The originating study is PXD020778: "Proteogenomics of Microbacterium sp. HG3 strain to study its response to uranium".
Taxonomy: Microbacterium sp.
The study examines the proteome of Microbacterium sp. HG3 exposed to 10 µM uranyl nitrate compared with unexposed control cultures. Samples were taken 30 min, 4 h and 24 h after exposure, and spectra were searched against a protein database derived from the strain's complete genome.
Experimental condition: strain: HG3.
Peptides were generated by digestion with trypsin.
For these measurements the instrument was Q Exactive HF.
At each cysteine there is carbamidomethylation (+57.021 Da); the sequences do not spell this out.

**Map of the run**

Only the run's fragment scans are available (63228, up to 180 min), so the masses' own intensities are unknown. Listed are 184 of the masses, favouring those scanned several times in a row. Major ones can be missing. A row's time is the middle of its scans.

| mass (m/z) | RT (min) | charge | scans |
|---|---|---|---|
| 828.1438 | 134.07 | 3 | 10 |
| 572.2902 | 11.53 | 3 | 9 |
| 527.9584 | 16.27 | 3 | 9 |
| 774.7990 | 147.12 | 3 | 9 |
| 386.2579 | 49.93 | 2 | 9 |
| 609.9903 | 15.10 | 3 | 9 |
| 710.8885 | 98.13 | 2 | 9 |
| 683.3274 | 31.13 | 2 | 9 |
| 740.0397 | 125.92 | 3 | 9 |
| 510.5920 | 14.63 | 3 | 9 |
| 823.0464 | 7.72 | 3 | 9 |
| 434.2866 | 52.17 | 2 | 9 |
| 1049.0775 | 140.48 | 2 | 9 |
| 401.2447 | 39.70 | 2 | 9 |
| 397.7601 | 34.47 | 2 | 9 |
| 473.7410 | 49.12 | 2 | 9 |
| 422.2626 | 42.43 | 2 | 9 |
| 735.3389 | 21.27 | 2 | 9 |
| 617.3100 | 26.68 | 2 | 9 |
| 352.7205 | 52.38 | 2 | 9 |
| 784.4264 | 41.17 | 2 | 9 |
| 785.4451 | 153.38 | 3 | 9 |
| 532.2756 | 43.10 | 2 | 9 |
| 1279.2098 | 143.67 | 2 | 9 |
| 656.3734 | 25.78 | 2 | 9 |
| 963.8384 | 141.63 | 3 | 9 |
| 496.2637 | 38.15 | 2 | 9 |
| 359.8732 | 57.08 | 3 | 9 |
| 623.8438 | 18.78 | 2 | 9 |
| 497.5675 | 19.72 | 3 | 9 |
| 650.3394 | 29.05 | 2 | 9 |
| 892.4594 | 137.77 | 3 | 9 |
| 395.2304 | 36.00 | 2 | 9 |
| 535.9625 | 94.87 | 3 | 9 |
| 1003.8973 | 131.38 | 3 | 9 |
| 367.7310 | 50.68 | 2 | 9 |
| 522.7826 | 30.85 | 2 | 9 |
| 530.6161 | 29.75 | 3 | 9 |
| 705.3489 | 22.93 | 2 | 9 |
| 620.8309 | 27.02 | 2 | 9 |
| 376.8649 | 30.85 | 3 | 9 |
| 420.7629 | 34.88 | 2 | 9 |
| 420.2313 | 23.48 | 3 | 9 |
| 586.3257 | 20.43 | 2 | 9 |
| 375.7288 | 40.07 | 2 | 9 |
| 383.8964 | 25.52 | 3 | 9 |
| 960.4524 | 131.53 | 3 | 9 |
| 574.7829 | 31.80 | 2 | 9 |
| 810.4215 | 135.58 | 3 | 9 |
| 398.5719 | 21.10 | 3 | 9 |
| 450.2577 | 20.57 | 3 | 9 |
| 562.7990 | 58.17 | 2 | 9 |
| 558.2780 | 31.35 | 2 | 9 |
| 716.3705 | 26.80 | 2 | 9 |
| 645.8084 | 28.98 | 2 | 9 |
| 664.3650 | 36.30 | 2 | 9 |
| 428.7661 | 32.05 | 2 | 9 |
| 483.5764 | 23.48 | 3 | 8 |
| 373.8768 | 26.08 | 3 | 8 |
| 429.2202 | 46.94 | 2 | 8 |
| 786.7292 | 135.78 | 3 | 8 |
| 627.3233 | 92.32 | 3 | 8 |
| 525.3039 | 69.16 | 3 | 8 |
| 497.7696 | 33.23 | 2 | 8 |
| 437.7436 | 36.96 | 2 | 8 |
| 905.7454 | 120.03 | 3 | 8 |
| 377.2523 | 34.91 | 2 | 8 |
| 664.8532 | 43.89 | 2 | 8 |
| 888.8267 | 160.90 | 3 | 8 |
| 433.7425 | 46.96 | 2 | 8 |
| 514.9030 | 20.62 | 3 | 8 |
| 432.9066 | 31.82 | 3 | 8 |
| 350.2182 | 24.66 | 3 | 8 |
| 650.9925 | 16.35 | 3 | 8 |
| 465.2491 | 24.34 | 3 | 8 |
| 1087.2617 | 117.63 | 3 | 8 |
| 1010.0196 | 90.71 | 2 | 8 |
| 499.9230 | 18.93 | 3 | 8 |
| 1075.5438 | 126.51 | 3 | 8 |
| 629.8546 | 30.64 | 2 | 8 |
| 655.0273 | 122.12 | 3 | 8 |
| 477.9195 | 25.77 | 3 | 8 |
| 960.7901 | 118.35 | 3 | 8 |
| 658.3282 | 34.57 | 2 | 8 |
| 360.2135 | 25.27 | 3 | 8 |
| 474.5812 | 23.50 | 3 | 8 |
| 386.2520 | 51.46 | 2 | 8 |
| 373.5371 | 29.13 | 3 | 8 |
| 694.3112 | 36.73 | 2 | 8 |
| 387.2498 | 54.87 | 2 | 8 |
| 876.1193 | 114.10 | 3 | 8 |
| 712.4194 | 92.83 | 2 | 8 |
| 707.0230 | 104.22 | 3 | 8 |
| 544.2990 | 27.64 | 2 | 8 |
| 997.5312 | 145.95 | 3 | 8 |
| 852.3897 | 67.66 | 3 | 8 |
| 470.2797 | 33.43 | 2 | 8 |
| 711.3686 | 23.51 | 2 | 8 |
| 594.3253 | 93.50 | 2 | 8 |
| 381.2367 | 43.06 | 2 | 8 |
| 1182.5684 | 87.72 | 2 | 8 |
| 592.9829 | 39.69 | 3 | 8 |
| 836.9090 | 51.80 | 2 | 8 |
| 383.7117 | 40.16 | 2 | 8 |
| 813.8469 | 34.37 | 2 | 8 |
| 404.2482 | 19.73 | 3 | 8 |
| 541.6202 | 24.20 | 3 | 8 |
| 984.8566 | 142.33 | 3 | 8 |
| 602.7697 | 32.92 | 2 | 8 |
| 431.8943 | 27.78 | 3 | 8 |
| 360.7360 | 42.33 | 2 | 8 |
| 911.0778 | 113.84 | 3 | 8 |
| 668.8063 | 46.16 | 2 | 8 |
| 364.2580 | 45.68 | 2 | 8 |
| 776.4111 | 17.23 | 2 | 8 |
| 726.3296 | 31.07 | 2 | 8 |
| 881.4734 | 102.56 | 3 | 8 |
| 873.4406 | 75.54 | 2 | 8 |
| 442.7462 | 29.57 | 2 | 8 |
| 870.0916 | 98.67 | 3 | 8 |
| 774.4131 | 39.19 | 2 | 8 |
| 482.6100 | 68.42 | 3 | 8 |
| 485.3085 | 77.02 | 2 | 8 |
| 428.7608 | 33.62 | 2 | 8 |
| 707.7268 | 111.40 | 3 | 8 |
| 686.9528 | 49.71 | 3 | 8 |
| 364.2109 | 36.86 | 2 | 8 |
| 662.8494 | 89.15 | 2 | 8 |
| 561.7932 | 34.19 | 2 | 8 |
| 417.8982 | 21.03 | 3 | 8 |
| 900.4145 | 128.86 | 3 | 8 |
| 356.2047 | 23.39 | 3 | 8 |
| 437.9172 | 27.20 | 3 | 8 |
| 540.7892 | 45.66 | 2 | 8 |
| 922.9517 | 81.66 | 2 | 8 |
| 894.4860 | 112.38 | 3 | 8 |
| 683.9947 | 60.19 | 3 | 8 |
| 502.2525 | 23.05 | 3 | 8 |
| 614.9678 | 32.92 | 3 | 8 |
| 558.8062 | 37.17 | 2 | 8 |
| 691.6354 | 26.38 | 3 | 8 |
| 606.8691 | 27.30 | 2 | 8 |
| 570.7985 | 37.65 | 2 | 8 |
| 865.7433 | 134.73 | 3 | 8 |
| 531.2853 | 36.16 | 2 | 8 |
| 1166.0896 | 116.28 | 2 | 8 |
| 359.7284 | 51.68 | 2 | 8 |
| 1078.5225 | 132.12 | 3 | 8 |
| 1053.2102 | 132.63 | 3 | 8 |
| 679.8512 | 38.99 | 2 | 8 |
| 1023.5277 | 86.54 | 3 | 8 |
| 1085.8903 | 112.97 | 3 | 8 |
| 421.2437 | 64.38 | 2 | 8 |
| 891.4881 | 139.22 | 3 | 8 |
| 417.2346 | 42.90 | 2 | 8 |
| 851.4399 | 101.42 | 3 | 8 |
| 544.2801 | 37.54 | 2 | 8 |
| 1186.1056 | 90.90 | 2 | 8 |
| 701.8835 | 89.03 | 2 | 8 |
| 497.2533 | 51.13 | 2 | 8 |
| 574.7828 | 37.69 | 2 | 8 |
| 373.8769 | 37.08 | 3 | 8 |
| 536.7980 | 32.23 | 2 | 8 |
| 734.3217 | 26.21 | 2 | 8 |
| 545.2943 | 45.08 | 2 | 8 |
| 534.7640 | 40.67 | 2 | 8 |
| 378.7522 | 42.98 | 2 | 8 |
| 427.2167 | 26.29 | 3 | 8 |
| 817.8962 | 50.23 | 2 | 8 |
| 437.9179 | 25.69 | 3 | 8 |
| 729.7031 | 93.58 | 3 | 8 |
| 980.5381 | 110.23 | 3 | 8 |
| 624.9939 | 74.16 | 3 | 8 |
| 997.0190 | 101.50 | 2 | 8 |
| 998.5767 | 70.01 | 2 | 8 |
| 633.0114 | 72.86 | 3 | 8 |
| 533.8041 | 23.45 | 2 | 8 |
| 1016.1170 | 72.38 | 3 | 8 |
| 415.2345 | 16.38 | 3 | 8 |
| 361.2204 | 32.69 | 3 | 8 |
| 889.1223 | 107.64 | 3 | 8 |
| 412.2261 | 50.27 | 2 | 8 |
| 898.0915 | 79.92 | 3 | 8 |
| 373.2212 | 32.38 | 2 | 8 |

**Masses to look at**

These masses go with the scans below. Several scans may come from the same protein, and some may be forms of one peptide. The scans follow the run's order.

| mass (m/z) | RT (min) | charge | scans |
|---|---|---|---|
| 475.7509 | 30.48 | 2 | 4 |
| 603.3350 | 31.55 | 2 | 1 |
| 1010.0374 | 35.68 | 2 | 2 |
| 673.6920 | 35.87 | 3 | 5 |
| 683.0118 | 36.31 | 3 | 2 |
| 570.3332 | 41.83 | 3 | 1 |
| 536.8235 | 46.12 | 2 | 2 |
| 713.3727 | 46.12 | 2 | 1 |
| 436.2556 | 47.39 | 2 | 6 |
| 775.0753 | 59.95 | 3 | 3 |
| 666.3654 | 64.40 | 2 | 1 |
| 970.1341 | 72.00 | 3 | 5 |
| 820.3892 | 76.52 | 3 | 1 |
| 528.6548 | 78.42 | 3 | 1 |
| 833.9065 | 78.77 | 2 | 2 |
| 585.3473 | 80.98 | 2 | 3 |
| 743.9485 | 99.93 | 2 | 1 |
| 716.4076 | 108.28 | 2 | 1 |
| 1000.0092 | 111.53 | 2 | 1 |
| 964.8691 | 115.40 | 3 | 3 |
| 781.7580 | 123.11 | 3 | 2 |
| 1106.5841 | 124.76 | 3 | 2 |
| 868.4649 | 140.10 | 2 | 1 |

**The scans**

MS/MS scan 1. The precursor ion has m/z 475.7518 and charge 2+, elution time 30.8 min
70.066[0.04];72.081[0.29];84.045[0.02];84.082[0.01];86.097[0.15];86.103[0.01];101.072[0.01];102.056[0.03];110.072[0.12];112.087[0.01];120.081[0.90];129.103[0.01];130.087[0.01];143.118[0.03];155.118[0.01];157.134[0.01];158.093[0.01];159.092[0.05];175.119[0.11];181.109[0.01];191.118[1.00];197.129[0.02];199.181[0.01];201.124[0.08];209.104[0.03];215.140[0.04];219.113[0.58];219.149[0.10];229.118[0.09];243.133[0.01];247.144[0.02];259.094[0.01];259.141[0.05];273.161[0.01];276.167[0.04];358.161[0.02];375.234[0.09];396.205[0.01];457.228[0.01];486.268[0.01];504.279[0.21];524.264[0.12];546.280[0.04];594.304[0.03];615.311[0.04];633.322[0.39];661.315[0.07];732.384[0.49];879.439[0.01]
Matches:
1. AFVEEVTR (very strong, 99%)
Source protein: Phosphoribosylamine--glycine ligase (purD, A0A4Y4B4H3, Microbacterium maritypicum)
Annotated peaks:
- y1, 175.119
- y2, 276.167
- y3, 375.234
- y4, 504.279
- y5, 633.322
- y6, 732.384
- b2, 219.113
- y1-NH3, 158.093
- y2-NH3, 259.141
- y4-H2O, 486.268
- y5-H2O, 615.311
- a2, 191.118
- VT internal, 201.124
- FV-CO internal, 219.149
- VE internal, 229.118
- FV internal, 247.144
- EE internal, 259.094
- VEE internal, 358.161
- VEEV internal, 457.228
- imm(V), 72.081
- imm(E-H2O), 84.045
- imm(E), 102.056
- imm(R-NH3), 112.087
- imm(F), 120.081

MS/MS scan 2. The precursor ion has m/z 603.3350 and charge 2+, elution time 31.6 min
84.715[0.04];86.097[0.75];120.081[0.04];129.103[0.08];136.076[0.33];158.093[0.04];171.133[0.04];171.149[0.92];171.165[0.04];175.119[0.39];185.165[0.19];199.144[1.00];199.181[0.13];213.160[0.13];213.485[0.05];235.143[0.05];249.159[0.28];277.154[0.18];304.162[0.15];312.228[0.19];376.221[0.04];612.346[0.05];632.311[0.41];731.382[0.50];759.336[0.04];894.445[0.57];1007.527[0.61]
Matches:
1. VVLYVNQNTR (very strong, 99%)
Annotated peaks:
- y1, 175.119
- y5, 632.311
- y6, 731.382
- y7, 894.445
- y8, 1007.527
- b2, 199.144
- b3, 312.228
- y1-NH3, 158.093
- a2, 171.149
- VL-CO internal, 185.165
- VL internal, 213.160
- LY-CO internal, 249.159
- LY internal, 277.154
- VLY internal, 376.221
- imm(L/I), 86.097
- imm(Y), 136.076

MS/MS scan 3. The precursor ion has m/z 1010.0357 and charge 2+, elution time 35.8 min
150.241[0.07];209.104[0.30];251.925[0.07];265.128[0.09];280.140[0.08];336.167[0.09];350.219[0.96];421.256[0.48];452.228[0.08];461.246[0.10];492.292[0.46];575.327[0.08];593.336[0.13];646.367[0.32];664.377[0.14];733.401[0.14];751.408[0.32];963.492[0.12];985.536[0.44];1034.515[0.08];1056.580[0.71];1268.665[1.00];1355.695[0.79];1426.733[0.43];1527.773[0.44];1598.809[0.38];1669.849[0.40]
Matches:
1. LVHAATASPDAPGGSLIATGGR (weak, 45%)
2. IVHAATASPDAPGGSLIATGGR (weak, 45%)
These differ only by I and L, which have the same mass.
Source protein: Phosphoribosylamine--glycine ligase (purD, A0A4Y4B4H3, Microbacterium maritypicum)
Annotated peaks, taking the likeliest candidate:
- y5, 461.246
- y11, 985.536
- y12, 1056.580
- y14, 1268.665
- y15, 1355.695
- y16, 1426.733
- y17, 1527.773
- y18, 1598.809
- y19, 1669.849
- b3, 350.219
- b4, 421.256
- b5, 492.292
- b6, 593.336
- b7, 664.377
- b8, 751.408
- b10, 963.492
- b11, 1034.515
- b6-H2O, 575.327
- b7-H2O, 646.367
- b8-H2O, 733.401
- HA internal, 209.104
- HAA internal, 280.140

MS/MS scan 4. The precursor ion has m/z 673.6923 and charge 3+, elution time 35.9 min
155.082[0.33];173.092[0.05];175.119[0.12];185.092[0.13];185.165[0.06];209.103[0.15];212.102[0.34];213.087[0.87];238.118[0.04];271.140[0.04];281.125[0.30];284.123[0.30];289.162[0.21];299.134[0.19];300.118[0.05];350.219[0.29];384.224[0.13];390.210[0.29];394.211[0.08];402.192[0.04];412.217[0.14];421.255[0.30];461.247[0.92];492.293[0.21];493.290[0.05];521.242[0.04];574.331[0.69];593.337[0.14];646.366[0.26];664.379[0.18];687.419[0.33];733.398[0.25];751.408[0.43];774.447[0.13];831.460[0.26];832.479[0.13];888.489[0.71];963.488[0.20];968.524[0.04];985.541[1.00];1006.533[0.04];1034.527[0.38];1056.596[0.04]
Matches:
1. LVHAATASPDAPGGSLIATGGR (weak, 50%)
2. IVHAATASPDAPGGSLIATGGR (weak, 50%)
These differ only by I and L, which have the same mass.
Source protein: Phosphoribosylamine--glycine ligase (purD, A0A4Y4B4H3, Microbacterium maritypicum)
Annotated peaks, taking the likeliest candidate:
- y1, 175.119
- y3, 289.162
- y4, 390.210
- y5, 461.247
- y6, 574.331
- y7, 687.419
- y8, 774.447
- y9, 831.460
- y10, 888.489
- y11, 985.541
- b3, 350.219
- b4, 421.255
- b5, 492.293
- b6, 593.337
- b7, 664.379
- b8, 751.408
- b10, 963.488
- b11, 1034.527
- y11-NH3, 968.524
- b7-H2O, 646.366
- b8-H2O, 733.398
- a2, 185.165
- a11, 1006.533
- PG internal, 155.082
- AT internal, 173.092
- SP internal, 185.092
- HA internal, 209.103
- PGG internal, 212.102
- PD internal, 213.087
- PDA internal, 284.123
- PGGS internal, 299.134
- SPD internal, 300.118
- PGGSL internal, 412.217

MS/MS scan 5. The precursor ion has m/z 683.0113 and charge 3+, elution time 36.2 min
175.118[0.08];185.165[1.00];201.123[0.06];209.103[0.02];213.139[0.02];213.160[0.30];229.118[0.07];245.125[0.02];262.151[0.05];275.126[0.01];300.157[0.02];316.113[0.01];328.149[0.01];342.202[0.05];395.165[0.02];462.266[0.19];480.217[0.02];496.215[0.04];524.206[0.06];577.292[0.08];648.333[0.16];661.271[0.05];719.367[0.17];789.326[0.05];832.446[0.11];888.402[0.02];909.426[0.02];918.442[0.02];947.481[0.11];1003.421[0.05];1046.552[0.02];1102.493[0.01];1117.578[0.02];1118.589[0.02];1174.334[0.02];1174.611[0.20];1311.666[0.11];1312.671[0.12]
Matches:
1. IVEADAHHGAVDLAADSISR (very strong, 99%)
Annotated peaks:
- y1, 175.118
- y2, 262.151
- y4, 462.266
- y5, 577.292
- y6, 648.333
- y7, 719.367
- y8, 832.446
- y9, 947.481
- y10, 1046.552
- y11, 1117.578
- y12, 1174.611
- y13, 1311.666
- b2, 213.160
- b3, 342.202
- y2-NH3, 245.125
- y18-NH3(2+), 909.426
- a2, 185.165
- SI internal, 201.123
- AH internal, 209.103
- VE internal, 229.118
- HH internal, 275.126
- VEA internal, 300.157
- EAD internal, 316.113
- ADAH internal, 395.165
- y11+i, 1118.589
- y13+i, 1312.671

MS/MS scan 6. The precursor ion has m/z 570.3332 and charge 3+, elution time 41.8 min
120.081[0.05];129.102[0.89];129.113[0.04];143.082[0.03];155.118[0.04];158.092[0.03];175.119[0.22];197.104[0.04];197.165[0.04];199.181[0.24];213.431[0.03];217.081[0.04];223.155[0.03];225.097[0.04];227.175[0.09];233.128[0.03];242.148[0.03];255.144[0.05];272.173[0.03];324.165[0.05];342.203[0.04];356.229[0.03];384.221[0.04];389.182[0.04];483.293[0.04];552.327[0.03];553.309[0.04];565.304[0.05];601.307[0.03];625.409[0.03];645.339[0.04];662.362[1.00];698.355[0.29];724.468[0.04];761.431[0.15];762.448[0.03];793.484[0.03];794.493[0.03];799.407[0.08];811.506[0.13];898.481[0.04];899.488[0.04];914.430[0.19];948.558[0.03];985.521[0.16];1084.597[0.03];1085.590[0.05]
Matches:
1. KLAAAGLVSHVPYGAVR (strong, 90%)
Source protein: Metal-dependent transcriptional regulator (NMQ05_16485, A0ACD4B5F3, Microbacterium maritypicum)
Annotated peaks:
- y1, 175.119
- y5, 565.304
- y6, 662.362
- y7, 761.431
- y8, 898.481
- y9, 985.521
- y10, 1084.597
- b7, 625.409
- b8, 724.468
- b9, 811.506
- b10, 948.558
- y1-NH3, 158.092
- y6-NH3, 645.339
- b9-H2O, 793.484
- b9-NH3, 794.493
- AA internal, 143.082
- SH-CO internal, 197.104
- SH internal, 225.097
- AGL internal, 242.148
- VSH internal, 324.165
- PYGA internal, 389.182
- imm(R), 129.113
- y8+i, 899.488

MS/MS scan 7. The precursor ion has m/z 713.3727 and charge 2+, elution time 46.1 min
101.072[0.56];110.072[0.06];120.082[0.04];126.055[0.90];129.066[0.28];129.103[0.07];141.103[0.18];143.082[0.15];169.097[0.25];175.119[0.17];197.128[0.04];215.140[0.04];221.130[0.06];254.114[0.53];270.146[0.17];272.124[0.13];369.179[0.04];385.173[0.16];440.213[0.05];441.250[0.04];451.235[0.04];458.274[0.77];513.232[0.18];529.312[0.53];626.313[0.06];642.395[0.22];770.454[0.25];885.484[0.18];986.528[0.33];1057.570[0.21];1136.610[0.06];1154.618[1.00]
Matches:
1. [Acetyl]-TQPATDQIAPVSR (very strong, 99%)
Source protein: RDD domain-containing protein (MLI01_16180, A0A4Y4BA51, Microbacterium maritypicum)
Annotated peaks:
- y1, 175.119
- y4, 458.274
- y5, 529.312
- y6, 642.395
- y7, 770.454
- y8, 885.484
- y9, 986.528
- y10, 1057.570
- y11, 1154.618
- b2, 272.124
- b3, 369.179
- b4, 440.213
- y4-NH3, 441.250
- y11-H2O, 1136.610
- b2-H2O, 254.114
- PA-CO internal, 141.103
- PA internal, 169.097
- PV internal, 197.128
- PAT internal, 270.146
- PATD internal, 385.173
- PATDQ internal, 513.232
- PATDQI internal, 626.313
- imm(Q), 101.072

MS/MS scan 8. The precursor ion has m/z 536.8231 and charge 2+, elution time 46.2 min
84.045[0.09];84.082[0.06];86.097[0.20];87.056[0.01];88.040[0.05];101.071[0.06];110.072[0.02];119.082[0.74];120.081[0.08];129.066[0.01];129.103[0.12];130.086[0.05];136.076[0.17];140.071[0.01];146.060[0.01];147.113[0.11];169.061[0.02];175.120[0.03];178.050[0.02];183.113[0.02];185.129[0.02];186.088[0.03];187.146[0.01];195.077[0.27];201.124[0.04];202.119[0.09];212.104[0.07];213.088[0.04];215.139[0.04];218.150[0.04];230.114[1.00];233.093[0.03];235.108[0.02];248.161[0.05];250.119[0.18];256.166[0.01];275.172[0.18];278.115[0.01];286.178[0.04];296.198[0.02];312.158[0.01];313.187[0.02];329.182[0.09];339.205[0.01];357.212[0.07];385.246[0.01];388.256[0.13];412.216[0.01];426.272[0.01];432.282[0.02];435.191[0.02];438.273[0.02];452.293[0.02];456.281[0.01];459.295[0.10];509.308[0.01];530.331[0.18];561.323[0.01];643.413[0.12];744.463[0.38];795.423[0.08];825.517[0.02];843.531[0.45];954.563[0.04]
Matches:
1. TQVTLAALGAK (very strong, 99%)
Annotated peaks:
- y1, 147.113
- y2, 218.150
- y3, 275.172
- y4, 388.256
- y5, 459.295
- y6, 530.331
- y7, 643.413
- y8, 744.463
- y9, 843.531
- b2, 230.114
- b3, 329.182
- y1-H2O, 129.103
- y1-NH3, 130.086
- y2-NH3, 201.124
- y9-H2O, 825.517
- y10-NH3, 954.563
- b2-H2O, 212.104
- b2-NH3, 213.088
- b3-NH3, 312.158
- b4-H2O, 412.216
- a2, 202.119
- GA internal, 129.066
- LA internal, 185.129
- TL-CO internal, 187.146
- TL internal, 215.139
- LAA internal, 256.166
- TLA internal, 286.178
- AALG internal, 313.187
- TLAA internal, 357.212
- VTLA internal, 385.246
- imm(Q-NH3), 84.045
- imm(K-NH3), 84.082
- imm(L/I), 86.097
- imm(Q), 101.071

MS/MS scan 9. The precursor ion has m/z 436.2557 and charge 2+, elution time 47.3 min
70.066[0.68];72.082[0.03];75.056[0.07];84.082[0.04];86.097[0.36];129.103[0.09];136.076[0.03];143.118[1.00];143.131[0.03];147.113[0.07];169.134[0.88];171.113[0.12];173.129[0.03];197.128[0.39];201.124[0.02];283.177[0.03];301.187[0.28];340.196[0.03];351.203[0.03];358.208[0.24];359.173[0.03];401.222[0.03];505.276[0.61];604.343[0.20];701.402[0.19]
Matches:
1. GIPVFGPGK (very strong, 99%)
Source protein: Phosphoribosylamine--glycine ligase (purD, A0A4Y4B4H3, Microbacterium maritypicum)
Annotated peaks:
- y1, 147.113
- y3, 301.187
- y4, 358.208
- y5, 505.276
- y6, 604.343
- y7, 701.402
- y7(2+), 351.203
- b2, 171.113
- y1-H2O, 129.103
- y3-H2O, 283.177
- y4-H2O, 340.196
- a2, 143.118
- PV-CO internal, 169.134
- PV internal, 197.128
- FGPG internal, 359.173
- imm(P), 70.066
- imm(V), 72.082
- imm(K-NH3), 84.082
- imm(L/I), 86.097

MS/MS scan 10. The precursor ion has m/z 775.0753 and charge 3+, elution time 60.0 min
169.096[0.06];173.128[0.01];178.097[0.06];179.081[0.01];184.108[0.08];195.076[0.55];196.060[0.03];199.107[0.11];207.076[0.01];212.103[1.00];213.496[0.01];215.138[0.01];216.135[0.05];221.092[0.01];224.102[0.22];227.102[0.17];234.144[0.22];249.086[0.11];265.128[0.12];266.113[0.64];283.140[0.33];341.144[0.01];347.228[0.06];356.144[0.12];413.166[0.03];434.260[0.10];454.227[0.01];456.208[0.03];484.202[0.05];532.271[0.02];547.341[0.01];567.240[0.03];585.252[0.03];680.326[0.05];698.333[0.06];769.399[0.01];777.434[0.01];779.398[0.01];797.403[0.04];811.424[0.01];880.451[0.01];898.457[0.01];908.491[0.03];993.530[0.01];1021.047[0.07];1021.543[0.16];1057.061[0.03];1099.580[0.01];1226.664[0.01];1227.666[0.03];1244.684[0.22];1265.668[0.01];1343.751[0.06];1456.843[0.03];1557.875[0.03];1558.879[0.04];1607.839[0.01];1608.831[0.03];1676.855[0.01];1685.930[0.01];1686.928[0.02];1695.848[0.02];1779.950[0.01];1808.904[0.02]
Matches:
1. NPAPEEGATLVPVRDETLSLSK (very strong, 99%)
Source protein: RDD domain-containing protein (MLI01_16180, A0A4Y4BA51, Microbacterium maritypicum)
Annotated peaks:
- y2, 234.144
- y3, 347.228
- y4, 434.260
- y5, 547.341
- y7, 777.434
- y11, 1244.684
- y12, 1343.751
- y13, 1456.843
- y14, 1557.875
- y16, 1685.930
- y19(2+), 1021.047
- b2, 212.103
- b3, 283.140
- y2-H2O, 216.135
- y11-H2O, 1226.664
- y11-NH3, 1227.666
- b2-NH3, 195.076
- b3-H2O, 265.128
- b3-NH3, 266.113
- a2, 184.108
- precursor-NH3(3+), 769.399
- PA internal, 169.096
- PE-CO internal, 199.107
- TL internal, 215.138
- PE internal, 227.102
- PEE internal, 356.144
- PEEG internal, 413.166
- PEEGA internal, 484.202
- PEEGAT internal, 585.252
- y19(2+)+i, 1021.543
- y14+i, 1558.879

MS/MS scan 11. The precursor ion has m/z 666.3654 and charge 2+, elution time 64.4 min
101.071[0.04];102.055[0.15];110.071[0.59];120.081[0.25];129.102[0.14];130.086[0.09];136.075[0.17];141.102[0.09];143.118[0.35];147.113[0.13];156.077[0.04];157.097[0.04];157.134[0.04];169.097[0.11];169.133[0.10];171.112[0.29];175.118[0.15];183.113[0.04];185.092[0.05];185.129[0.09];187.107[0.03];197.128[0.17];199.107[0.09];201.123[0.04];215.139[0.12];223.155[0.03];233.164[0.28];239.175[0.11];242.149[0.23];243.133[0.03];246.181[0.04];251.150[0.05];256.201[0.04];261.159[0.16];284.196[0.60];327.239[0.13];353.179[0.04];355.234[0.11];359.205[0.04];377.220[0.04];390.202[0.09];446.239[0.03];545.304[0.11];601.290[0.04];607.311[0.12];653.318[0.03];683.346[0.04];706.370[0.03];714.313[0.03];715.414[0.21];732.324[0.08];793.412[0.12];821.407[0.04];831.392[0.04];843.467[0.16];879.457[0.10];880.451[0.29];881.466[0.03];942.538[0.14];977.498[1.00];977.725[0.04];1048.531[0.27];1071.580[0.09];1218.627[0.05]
Matches:
1. LGIAPSSVTEMVK (strong, 85%)
2. LGLAPSSVTEMVK (very weak, 15%)
These differ only by I and L, which have the same mass.
Source protein: Metal-dependent transcriptional regulator (NMQ05_16485, A0ACD4B5F3, Microbacterium maritypicum)
Annotated peaks, taking the likeliest candidate:
- y1, 147.113
- y2, 246.181
- y3, 377.220
- y5, 607.311
- y7, 793.412
- y8, 880.451
- y9, 977.498
- y10, 1048.531
- y12, 1218.627
- b2, 171.112
- b3, 284.196
- b4, 355.234
- y1-H2O, 129.102
- y1-NH3, 130.086
- a2, 143.118
- a3, 256.201
- a4, 327.239
- AP-CO internal, 141.102
- PS-CO internal, 157.097
- IA-CO internal, 157.134
- AP internal, 169.097
- VT-H2O internal, 183.113
- PS internal, 185.092
- IA internal, 185.129
- SV internal, 187.107
- VT internal, 201.123
- GIA internal, 242.149
- imm(E), 102.055

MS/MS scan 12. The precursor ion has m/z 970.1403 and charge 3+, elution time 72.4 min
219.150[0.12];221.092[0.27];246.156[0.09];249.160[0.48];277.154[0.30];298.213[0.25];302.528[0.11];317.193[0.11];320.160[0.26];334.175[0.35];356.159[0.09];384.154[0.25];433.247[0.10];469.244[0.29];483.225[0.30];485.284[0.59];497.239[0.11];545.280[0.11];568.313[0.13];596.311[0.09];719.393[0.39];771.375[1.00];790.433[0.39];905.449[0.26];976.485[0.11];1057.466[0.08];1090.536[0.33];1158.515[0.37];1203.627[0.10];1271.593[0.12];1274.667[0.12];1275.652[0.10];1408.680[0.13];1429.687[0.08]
Matches:
1. VVVFDGTGYAGYYNQAINADAPHPAAAR (strong, 90%)
Source protein: ABC transporter substrate-binding protein (MLI01_20680, A0A4Y4BBC4, Microbacterium maritypicum)
Annotated peaks:
- y2, 246.156
- y3, 317.193
- y5, 485.284
- y7, 719.393
- y8, 790.433
- y9, 905.449
- y10, 976.485
- y11, 1090.536
- y12, 1203.627
- y13, 1274.667
- b3, 298.213
- GYY internal, 384.154
Probable co-eluting peptide: IYGYVLGGGVTADAYHITGNDPEGNGAAR (3+), giving b2 277.154, b3 334.175, b4 497.239, y6 545.280, b5 596.311, y8 771.375, y11 1057.466, y12 1158.515, y13 1271.593

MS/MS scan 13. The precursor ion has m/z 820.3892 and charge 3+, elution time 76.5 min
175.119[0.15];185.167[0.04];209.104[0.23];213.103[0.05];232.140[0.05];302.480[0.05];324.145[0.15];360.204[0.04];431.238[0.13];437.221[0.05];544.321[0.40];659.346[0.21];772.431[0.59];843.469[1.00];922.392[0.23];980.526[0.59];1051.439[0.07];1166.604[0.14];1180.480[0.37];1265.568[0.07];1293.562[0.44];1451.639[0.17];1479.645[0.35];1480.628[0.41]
Matches:
1. YGREEATDEELWHALDIAQGR (very strong, 99%)
Source protein: ABC transporter ATP-binding protein (PWF71_15410, A0AAJ5VAH2, Microbacterium maritypicum)
Annotated peaks:
- y1, 175.119
- y2, 232.140
- y3, 360.204
- y4, 431.238
- y5, 544.321
- y6, 659.346
- y7, 772.431
- y8, 843.469
- y9, 980.526
- y10, 1166.604
- b8, 922.392
- b9, 1051.439
- b10, 1180.480
- b11, 1293.562
- b12, 1479.645
- a11, 1265.568
- a12, 1451.639
- HA internal, 209.104
- WH internal, 324.145

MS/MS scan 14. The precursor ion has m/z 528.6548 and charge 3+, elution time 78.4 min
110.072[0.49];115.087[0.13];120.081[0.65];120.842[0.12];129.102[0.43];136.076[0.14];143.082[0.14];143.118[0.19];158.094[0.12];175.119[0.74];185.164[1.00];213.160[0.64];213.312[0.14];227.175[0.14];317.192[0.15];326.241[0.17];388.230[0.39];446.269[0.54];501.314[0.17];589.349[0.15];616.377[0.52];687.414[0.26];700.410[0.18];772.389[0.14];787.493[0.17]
Matches:
1. IVLLAGATSAAGLAVTR (strong, 90%)
Annotated peaks:
- y1, 175.119
- y4, 446.269
- y6, 616.377
- y7, 687.414
- b2, 213.160
- b3, 326.241
- y1-NH3, 158.094
- a2, 185.164
- AA-CO internal, 115.087
- AA internal, 143.082
- LL internal, 227.175

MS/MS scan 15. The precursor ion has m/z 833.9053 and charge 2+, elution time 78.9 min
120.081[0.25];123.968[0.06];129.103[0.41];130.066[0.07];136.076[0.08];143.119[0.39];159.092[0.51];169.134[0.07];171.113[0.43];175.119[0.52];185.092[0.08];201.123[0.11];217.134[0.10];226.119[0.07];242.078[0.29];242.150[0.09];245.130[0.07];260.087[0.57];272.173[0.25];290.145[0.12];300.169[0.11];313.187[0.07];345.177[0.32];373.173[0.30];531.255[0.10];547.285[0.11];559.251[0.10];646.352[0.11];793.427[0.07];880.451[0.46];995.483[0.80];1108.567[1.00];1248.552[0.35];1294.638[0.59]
Matches:
1. GSDLWLDSFVKEDR (very strong, 99%)
Annotated peaks:
- y1, 175.119
- y2, 290.145
- y4, 547.285
- y5, 646.352
- y6, 793.427
- y7, 880.451
- y8, 995.483
- y9, 1108.567
- y10, 1294.638
- b3, 260.087
- b4, 373.173
- b5, 559.251
- b3-H2O, 242.078
- a4, 345.177
- a5, 531.255
- LW-CO internal, 272.173
- LW internal, 300.169
- imm(F), 120.081
- imm(W), 159.092

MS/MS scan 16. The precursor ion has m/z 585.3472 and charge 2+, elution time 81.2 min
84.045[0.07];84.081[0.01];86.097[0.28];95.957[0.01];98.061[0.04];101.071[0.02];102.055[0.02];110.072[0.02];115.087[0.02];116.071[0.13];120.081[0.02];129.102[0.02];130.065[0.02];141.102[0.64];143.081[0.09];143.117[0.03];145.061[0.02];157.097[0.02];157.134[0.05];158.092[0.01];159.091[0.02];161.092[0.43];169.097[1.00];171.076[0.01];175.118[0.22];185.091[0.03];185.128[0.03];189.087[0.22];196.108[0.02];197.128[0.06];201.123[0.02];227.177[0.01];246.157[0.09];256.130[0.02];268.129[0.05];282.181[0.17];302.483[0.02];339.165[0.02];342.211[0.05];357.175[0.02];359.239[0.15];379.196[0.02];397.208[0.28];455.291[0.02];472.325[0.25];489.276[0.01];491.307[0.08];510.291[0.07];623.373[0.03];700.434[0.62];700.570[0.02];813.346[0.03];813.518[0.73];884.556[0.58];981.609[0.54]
Matches:
1. TSPALDILLAR (very strong, 99%)
Annotated peaks:
- y1, 175.118
- y2, 246.157
- y3, 359.239
- y4, 472.325
- y6, 700.434
- y7, 813.518
- y8, 884.556
- y9, 981.609
- y9(2+), 491.307
- b2, 189.087
- b4, 357.175
- y1-NH3, 158.092
- y3-NH3, 342.211
- b2-H2O, 171.076
- b3-H2O, 268.129
- b4-H2O, 339.165
- a2, 161.092
- PA-CO internal, 141.102
- SP-CO internal, 157.097
- AL-CO internal, 157.134
- PA internal, 169.097
- SP internal, 185.091
- AL internal, 185.128
- IL internal, 227.177
- SPA internal, 256.130
- PAL internal, 282.181
- PALD internal, 397.208
- PALDI internal, 510.291
- PALDIL internal, 623.373
- imm(L/I), 86.097

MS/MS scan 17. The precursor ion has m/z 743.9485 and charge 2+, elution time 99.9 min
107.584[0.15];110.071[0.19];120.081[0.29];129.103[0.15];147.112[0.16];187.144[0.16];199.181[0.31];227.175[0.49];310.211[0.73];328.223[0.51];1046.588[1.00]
Matches:
1. LLTLPEGAVGYLLK (strong, 90%)
Annotated peaks:
- y1, 147.112
- y10, 1046.588
- b2, 227.175
- b3, 328.223
- y1-H2O, 129.103
- b3-H2O, 310.211
- a2, 199.181

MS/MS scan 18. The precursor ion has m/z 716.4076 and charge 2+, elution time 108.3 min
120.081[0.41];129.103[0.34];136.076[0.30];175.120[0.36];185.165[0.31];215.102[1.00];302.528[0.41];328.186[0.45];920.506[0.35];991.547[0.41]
Matches: unknown

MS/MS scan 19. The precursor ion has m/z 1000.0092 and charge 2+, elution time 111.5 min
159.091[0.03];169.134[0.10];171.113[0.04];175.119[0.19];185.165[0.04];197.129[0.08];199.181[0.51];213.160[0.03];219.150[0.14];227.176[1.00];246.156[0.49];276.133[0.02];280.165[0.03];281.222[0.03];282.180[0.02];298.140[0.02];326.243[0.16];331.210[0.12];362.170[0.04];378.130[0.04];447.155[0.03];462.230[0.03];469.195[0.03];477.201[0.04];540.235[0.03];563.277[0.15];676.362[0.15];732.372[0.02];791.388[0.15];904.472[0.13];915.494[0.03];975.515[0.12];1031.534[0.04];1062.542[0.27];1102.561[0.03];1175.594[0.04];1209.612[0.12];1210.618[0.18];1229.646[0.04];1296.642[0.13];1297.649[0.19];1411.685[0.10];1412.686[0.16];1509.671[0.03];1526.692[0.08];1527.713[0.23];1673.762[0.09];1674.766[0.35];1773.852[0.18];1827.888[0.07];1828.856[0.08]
Matches:
1. ILVFDDSFSALDLTTDAR (very strong, 99%)
Source protein: ABC transporter ATP-binding protein (PWF71_15410, A0AAJ5VAH2, Microbacterium maritypicum)
Annotated peaks:
- y1, 175.119
- y2, 246.156
- y4, 462.230
- y5, 563.277
- y6, 676.362
- y7, 791.388
- y8, 904.472
- y9, 975.515
- y10, 1062.542
- y11, 1209.612
- y12, 1296.642
- y14, 1526.692
- y15, 1673.762
- b2, 227.176
- b3, 326.243
- y14-NH3, 1509.671
- a2, 199.181
- LV-CO internal, 185.165
- LV internal, 213.160
- VFD internal, 362.170
- FDD internal, 378.130
- VFDD internal, 477.201
- y11+i, 1210.618
- y12+i, 1297.649

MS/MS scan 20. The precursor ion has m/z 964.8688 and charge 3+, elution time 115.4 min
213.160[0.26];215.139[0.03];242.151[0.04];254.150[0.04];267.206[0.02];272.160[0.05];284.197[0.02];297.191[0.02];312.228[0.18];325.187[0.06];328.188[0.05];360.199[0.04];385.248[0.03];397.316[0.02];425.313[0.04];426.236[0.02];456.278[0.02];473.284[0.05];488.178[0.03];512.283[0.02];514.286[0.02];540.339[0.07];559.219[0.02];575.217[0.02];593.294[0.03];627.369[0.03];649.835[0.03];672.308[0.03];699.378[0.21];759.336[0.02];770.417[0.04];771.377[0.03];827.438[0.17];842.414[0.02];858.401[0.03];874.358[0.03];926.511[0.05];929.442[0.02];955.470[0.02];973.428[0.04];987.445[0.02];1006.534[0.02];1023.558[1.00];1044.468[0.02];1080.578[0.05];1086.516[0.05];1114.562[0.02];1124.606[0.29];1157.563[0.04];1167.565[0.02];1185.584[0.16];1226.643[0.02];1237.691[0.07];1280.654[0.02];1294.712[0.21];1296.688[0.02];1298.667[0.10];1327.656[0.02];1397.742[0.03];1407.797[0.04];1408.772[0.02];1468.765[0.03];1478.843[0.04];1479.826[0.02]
Matches:
1. QSAWLVIRAAAERAEITVDVSPHTLR via the M+3 peak (weak, 50%)
Annotated peaks:
- y9, 1023.558
- y9(2+), 512.283
- y10, 1124.606
- y11, 1237.691
- y9-NH3, 1006.534

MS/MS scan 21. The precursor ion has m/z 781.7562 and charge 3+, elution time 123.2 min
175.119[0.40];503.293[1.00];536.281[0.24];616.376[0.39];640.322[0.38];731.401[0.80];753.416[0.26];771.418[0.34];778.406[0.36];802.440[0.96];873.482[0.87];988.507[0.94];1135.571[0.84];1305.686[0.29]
Matches:
1. LADGSLTLPVAGIFDAADISAAVR (strong, 90%)
Annotated peaks:
- y1, 175.119
- y5, 503.293
- y6, 616.376
- y7, 731.401
- y8, 802.440
- y9, 873.482
- y10, 988.507
- y11, 1135.571
- y13, 1305.686
- b8, 771.418
- y16-NH3(2+), 778.406
- b7-H2O, 640.322
- b8-H2O, 753.416

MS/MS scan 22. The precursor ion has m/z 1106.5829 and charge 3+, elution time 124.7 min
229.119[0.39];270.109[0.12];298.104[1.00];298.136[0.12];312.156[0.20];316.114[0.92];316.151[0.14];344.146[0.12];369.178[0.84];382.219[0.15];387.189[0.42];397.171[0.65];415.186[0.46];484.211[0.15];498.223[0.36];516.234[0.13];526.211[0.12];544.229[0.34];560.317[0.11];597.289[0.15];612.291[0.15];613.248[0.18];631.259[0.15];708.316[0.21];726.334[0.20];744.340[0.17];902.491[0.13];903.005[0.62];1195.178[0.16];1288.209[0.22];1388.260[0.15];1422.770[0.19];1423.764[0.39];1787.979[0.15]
Matches:
1. EADVESLWDSIGLVPQRPFLFTGTVASNLR (strong, 90%)
Source protein: ABC transporter ATP-binding protein (PWF71_15410, A0AAJ5VAH2, Microbacterium maritypicum)
Annotated peaks:
- y5, 560.317
- y13, 1422.770
- y16(2+), 902.491
- b3, 316.114
- b4, 415.186
- b5, 544.229
- b6, 631.259
- b7, 744.340
- b3-H2O, 298.104
- b4-H2O, 397.171
- b5-H2O, 526.211
- b6-H2O, 613.248
- b7-H2O, 726.334
- a4, 387.189
- a5, 516.234
- VE internal, 229.119
- VES internal, 316.151
- DVE internal, 344.146
- PQR internal, 382.219

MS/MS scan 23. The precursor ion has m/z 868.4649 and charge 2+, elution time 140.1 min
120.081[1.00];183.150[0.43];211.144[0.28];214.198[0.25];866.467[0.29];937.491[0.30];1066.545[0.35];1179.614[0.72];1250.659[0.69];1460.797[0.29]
Matches:
1. GAFPIALEAFLNSVMR (strong, 90%)
Annotated peaks:
- y7, 866.467
- y8, 937.491
- y9, 1066.545
- y10, 1179.614
- y11, 1250.659
- y13, 1460.797
- PI-CO internal, 183.150
- PI internal, 211.144
- imm(F), 120.081

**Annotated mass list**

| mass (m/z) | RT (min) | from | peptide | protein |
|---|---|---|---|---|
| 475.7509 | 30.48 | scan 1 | AFVEEVTR | purD |
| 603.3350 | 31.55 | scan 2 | VVLYVNQNTR | - |
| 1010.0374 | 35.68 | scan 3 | LVHAATASPDAPGGSLIATGGR (I or L uncertain) | purD |
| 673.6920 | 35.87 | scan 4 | LVHAATASPDAPGGSLIATGGR (I or L uncertain) | purD |
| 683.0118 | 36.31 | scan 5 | IVEADAHHGAVDLAADSISR | - |
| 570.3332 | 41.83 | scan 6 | KLAAAGLVSHVPYGAVR | Metal-dependent transcriptional regulator (A0ACD4B5F3) |
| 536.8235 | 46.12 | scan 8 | TQVTLAALGAK | - |
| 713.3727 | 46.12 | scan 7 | [Acetyl]-TQPATDQIAPVSR | RDD domain-containing protein (A0A4Y4BA51) |
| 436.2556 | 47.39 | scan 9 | GIPVFGPGK | purD |
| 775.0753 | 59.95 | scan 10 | NPAPEEGATLVPVRDETLSLSK | RDD domain-containing protein (A0A4Y4BA51) |
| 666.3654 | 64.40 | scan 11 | LGIAPSSVTEMVK | Metal-dependent transcriptional regulator (A0ACD4B5F3) |
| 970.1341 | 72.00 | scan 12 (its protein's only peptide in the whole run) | VVVFDGTGYAGYYNQAINADAPHPAAAR | ABC transporter substrate-binding protein (A0A4Y4BBC4) (rests on one peptide) |
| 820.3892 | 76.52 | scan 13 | YGREEATDEELWHALDIAQGR | ABC transporter ATP-binding protein (A0AAJ5VAH2) |
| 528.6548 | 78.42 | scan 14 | IVLLAGATSAAGLAVTR | - |
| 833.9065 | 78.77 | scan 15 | GSDLWLDSFVKEDR | - |
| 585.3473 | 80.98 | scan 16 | TSPALDILLAR | - |
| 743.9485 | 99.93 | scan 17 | LLTLPEGAVGYLLK | - |
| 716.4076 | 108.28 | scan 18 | unknown | - |
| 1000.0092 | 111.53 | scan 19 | ILVFDDSFSALDLTTDAR | ABC transporter ATP-binding protein (A0AAJ5VAH2) |
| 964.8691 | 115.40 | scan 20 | QSAWLVIRAAAERAEITVDVSPHTLR via the M+3 peak (uncertain) | - |
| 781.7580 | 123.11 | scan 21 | LADGSLTLPVAGIFDAADISAAVR | - |
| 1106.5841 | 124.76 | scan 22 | EADVESLWDSIGLVPQRPFLFTGTVASNLR | ABC transporter ATP-binding protein (A0AAJ5VAH2) |
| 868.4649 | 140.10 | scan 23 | GAFPIALEAFLNSVMR | - |

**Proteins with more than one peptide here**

- Scans 1, 3, 4 and 9: 3 peptides of Phosphoribosylamine--glycine ligase (purD, A0A4Y4B4H3, Microbacterium maritypicum). These scans cover residues 86-94, 239-246 and 362-383 of its 425 residues.
- Scans 6 and 11: 2 peptides of Metal-dependent transcriptional regulator (NMQ05_16485, A0ACD4B5F3, Microbacterium maritypicum). These scans cover residues 33-62 of its 210 residues.
- Scans 7 and 10: 2 peptides of RDD domain-containing protein (MLI01_16180, A0A4Y4BA51, Microbacterium maritypicum). These scans cover residues 2-14 and 339-360 of its 421 residues.
- Scans 13, 19 and 22: 3 peptides of ABC transporter ATP-binding protein (PWF71_15410, A0AAJ5VAH2, Microbacterium maritypicum). These scans cover residues 401-451 and 492-509 of its 575 residues.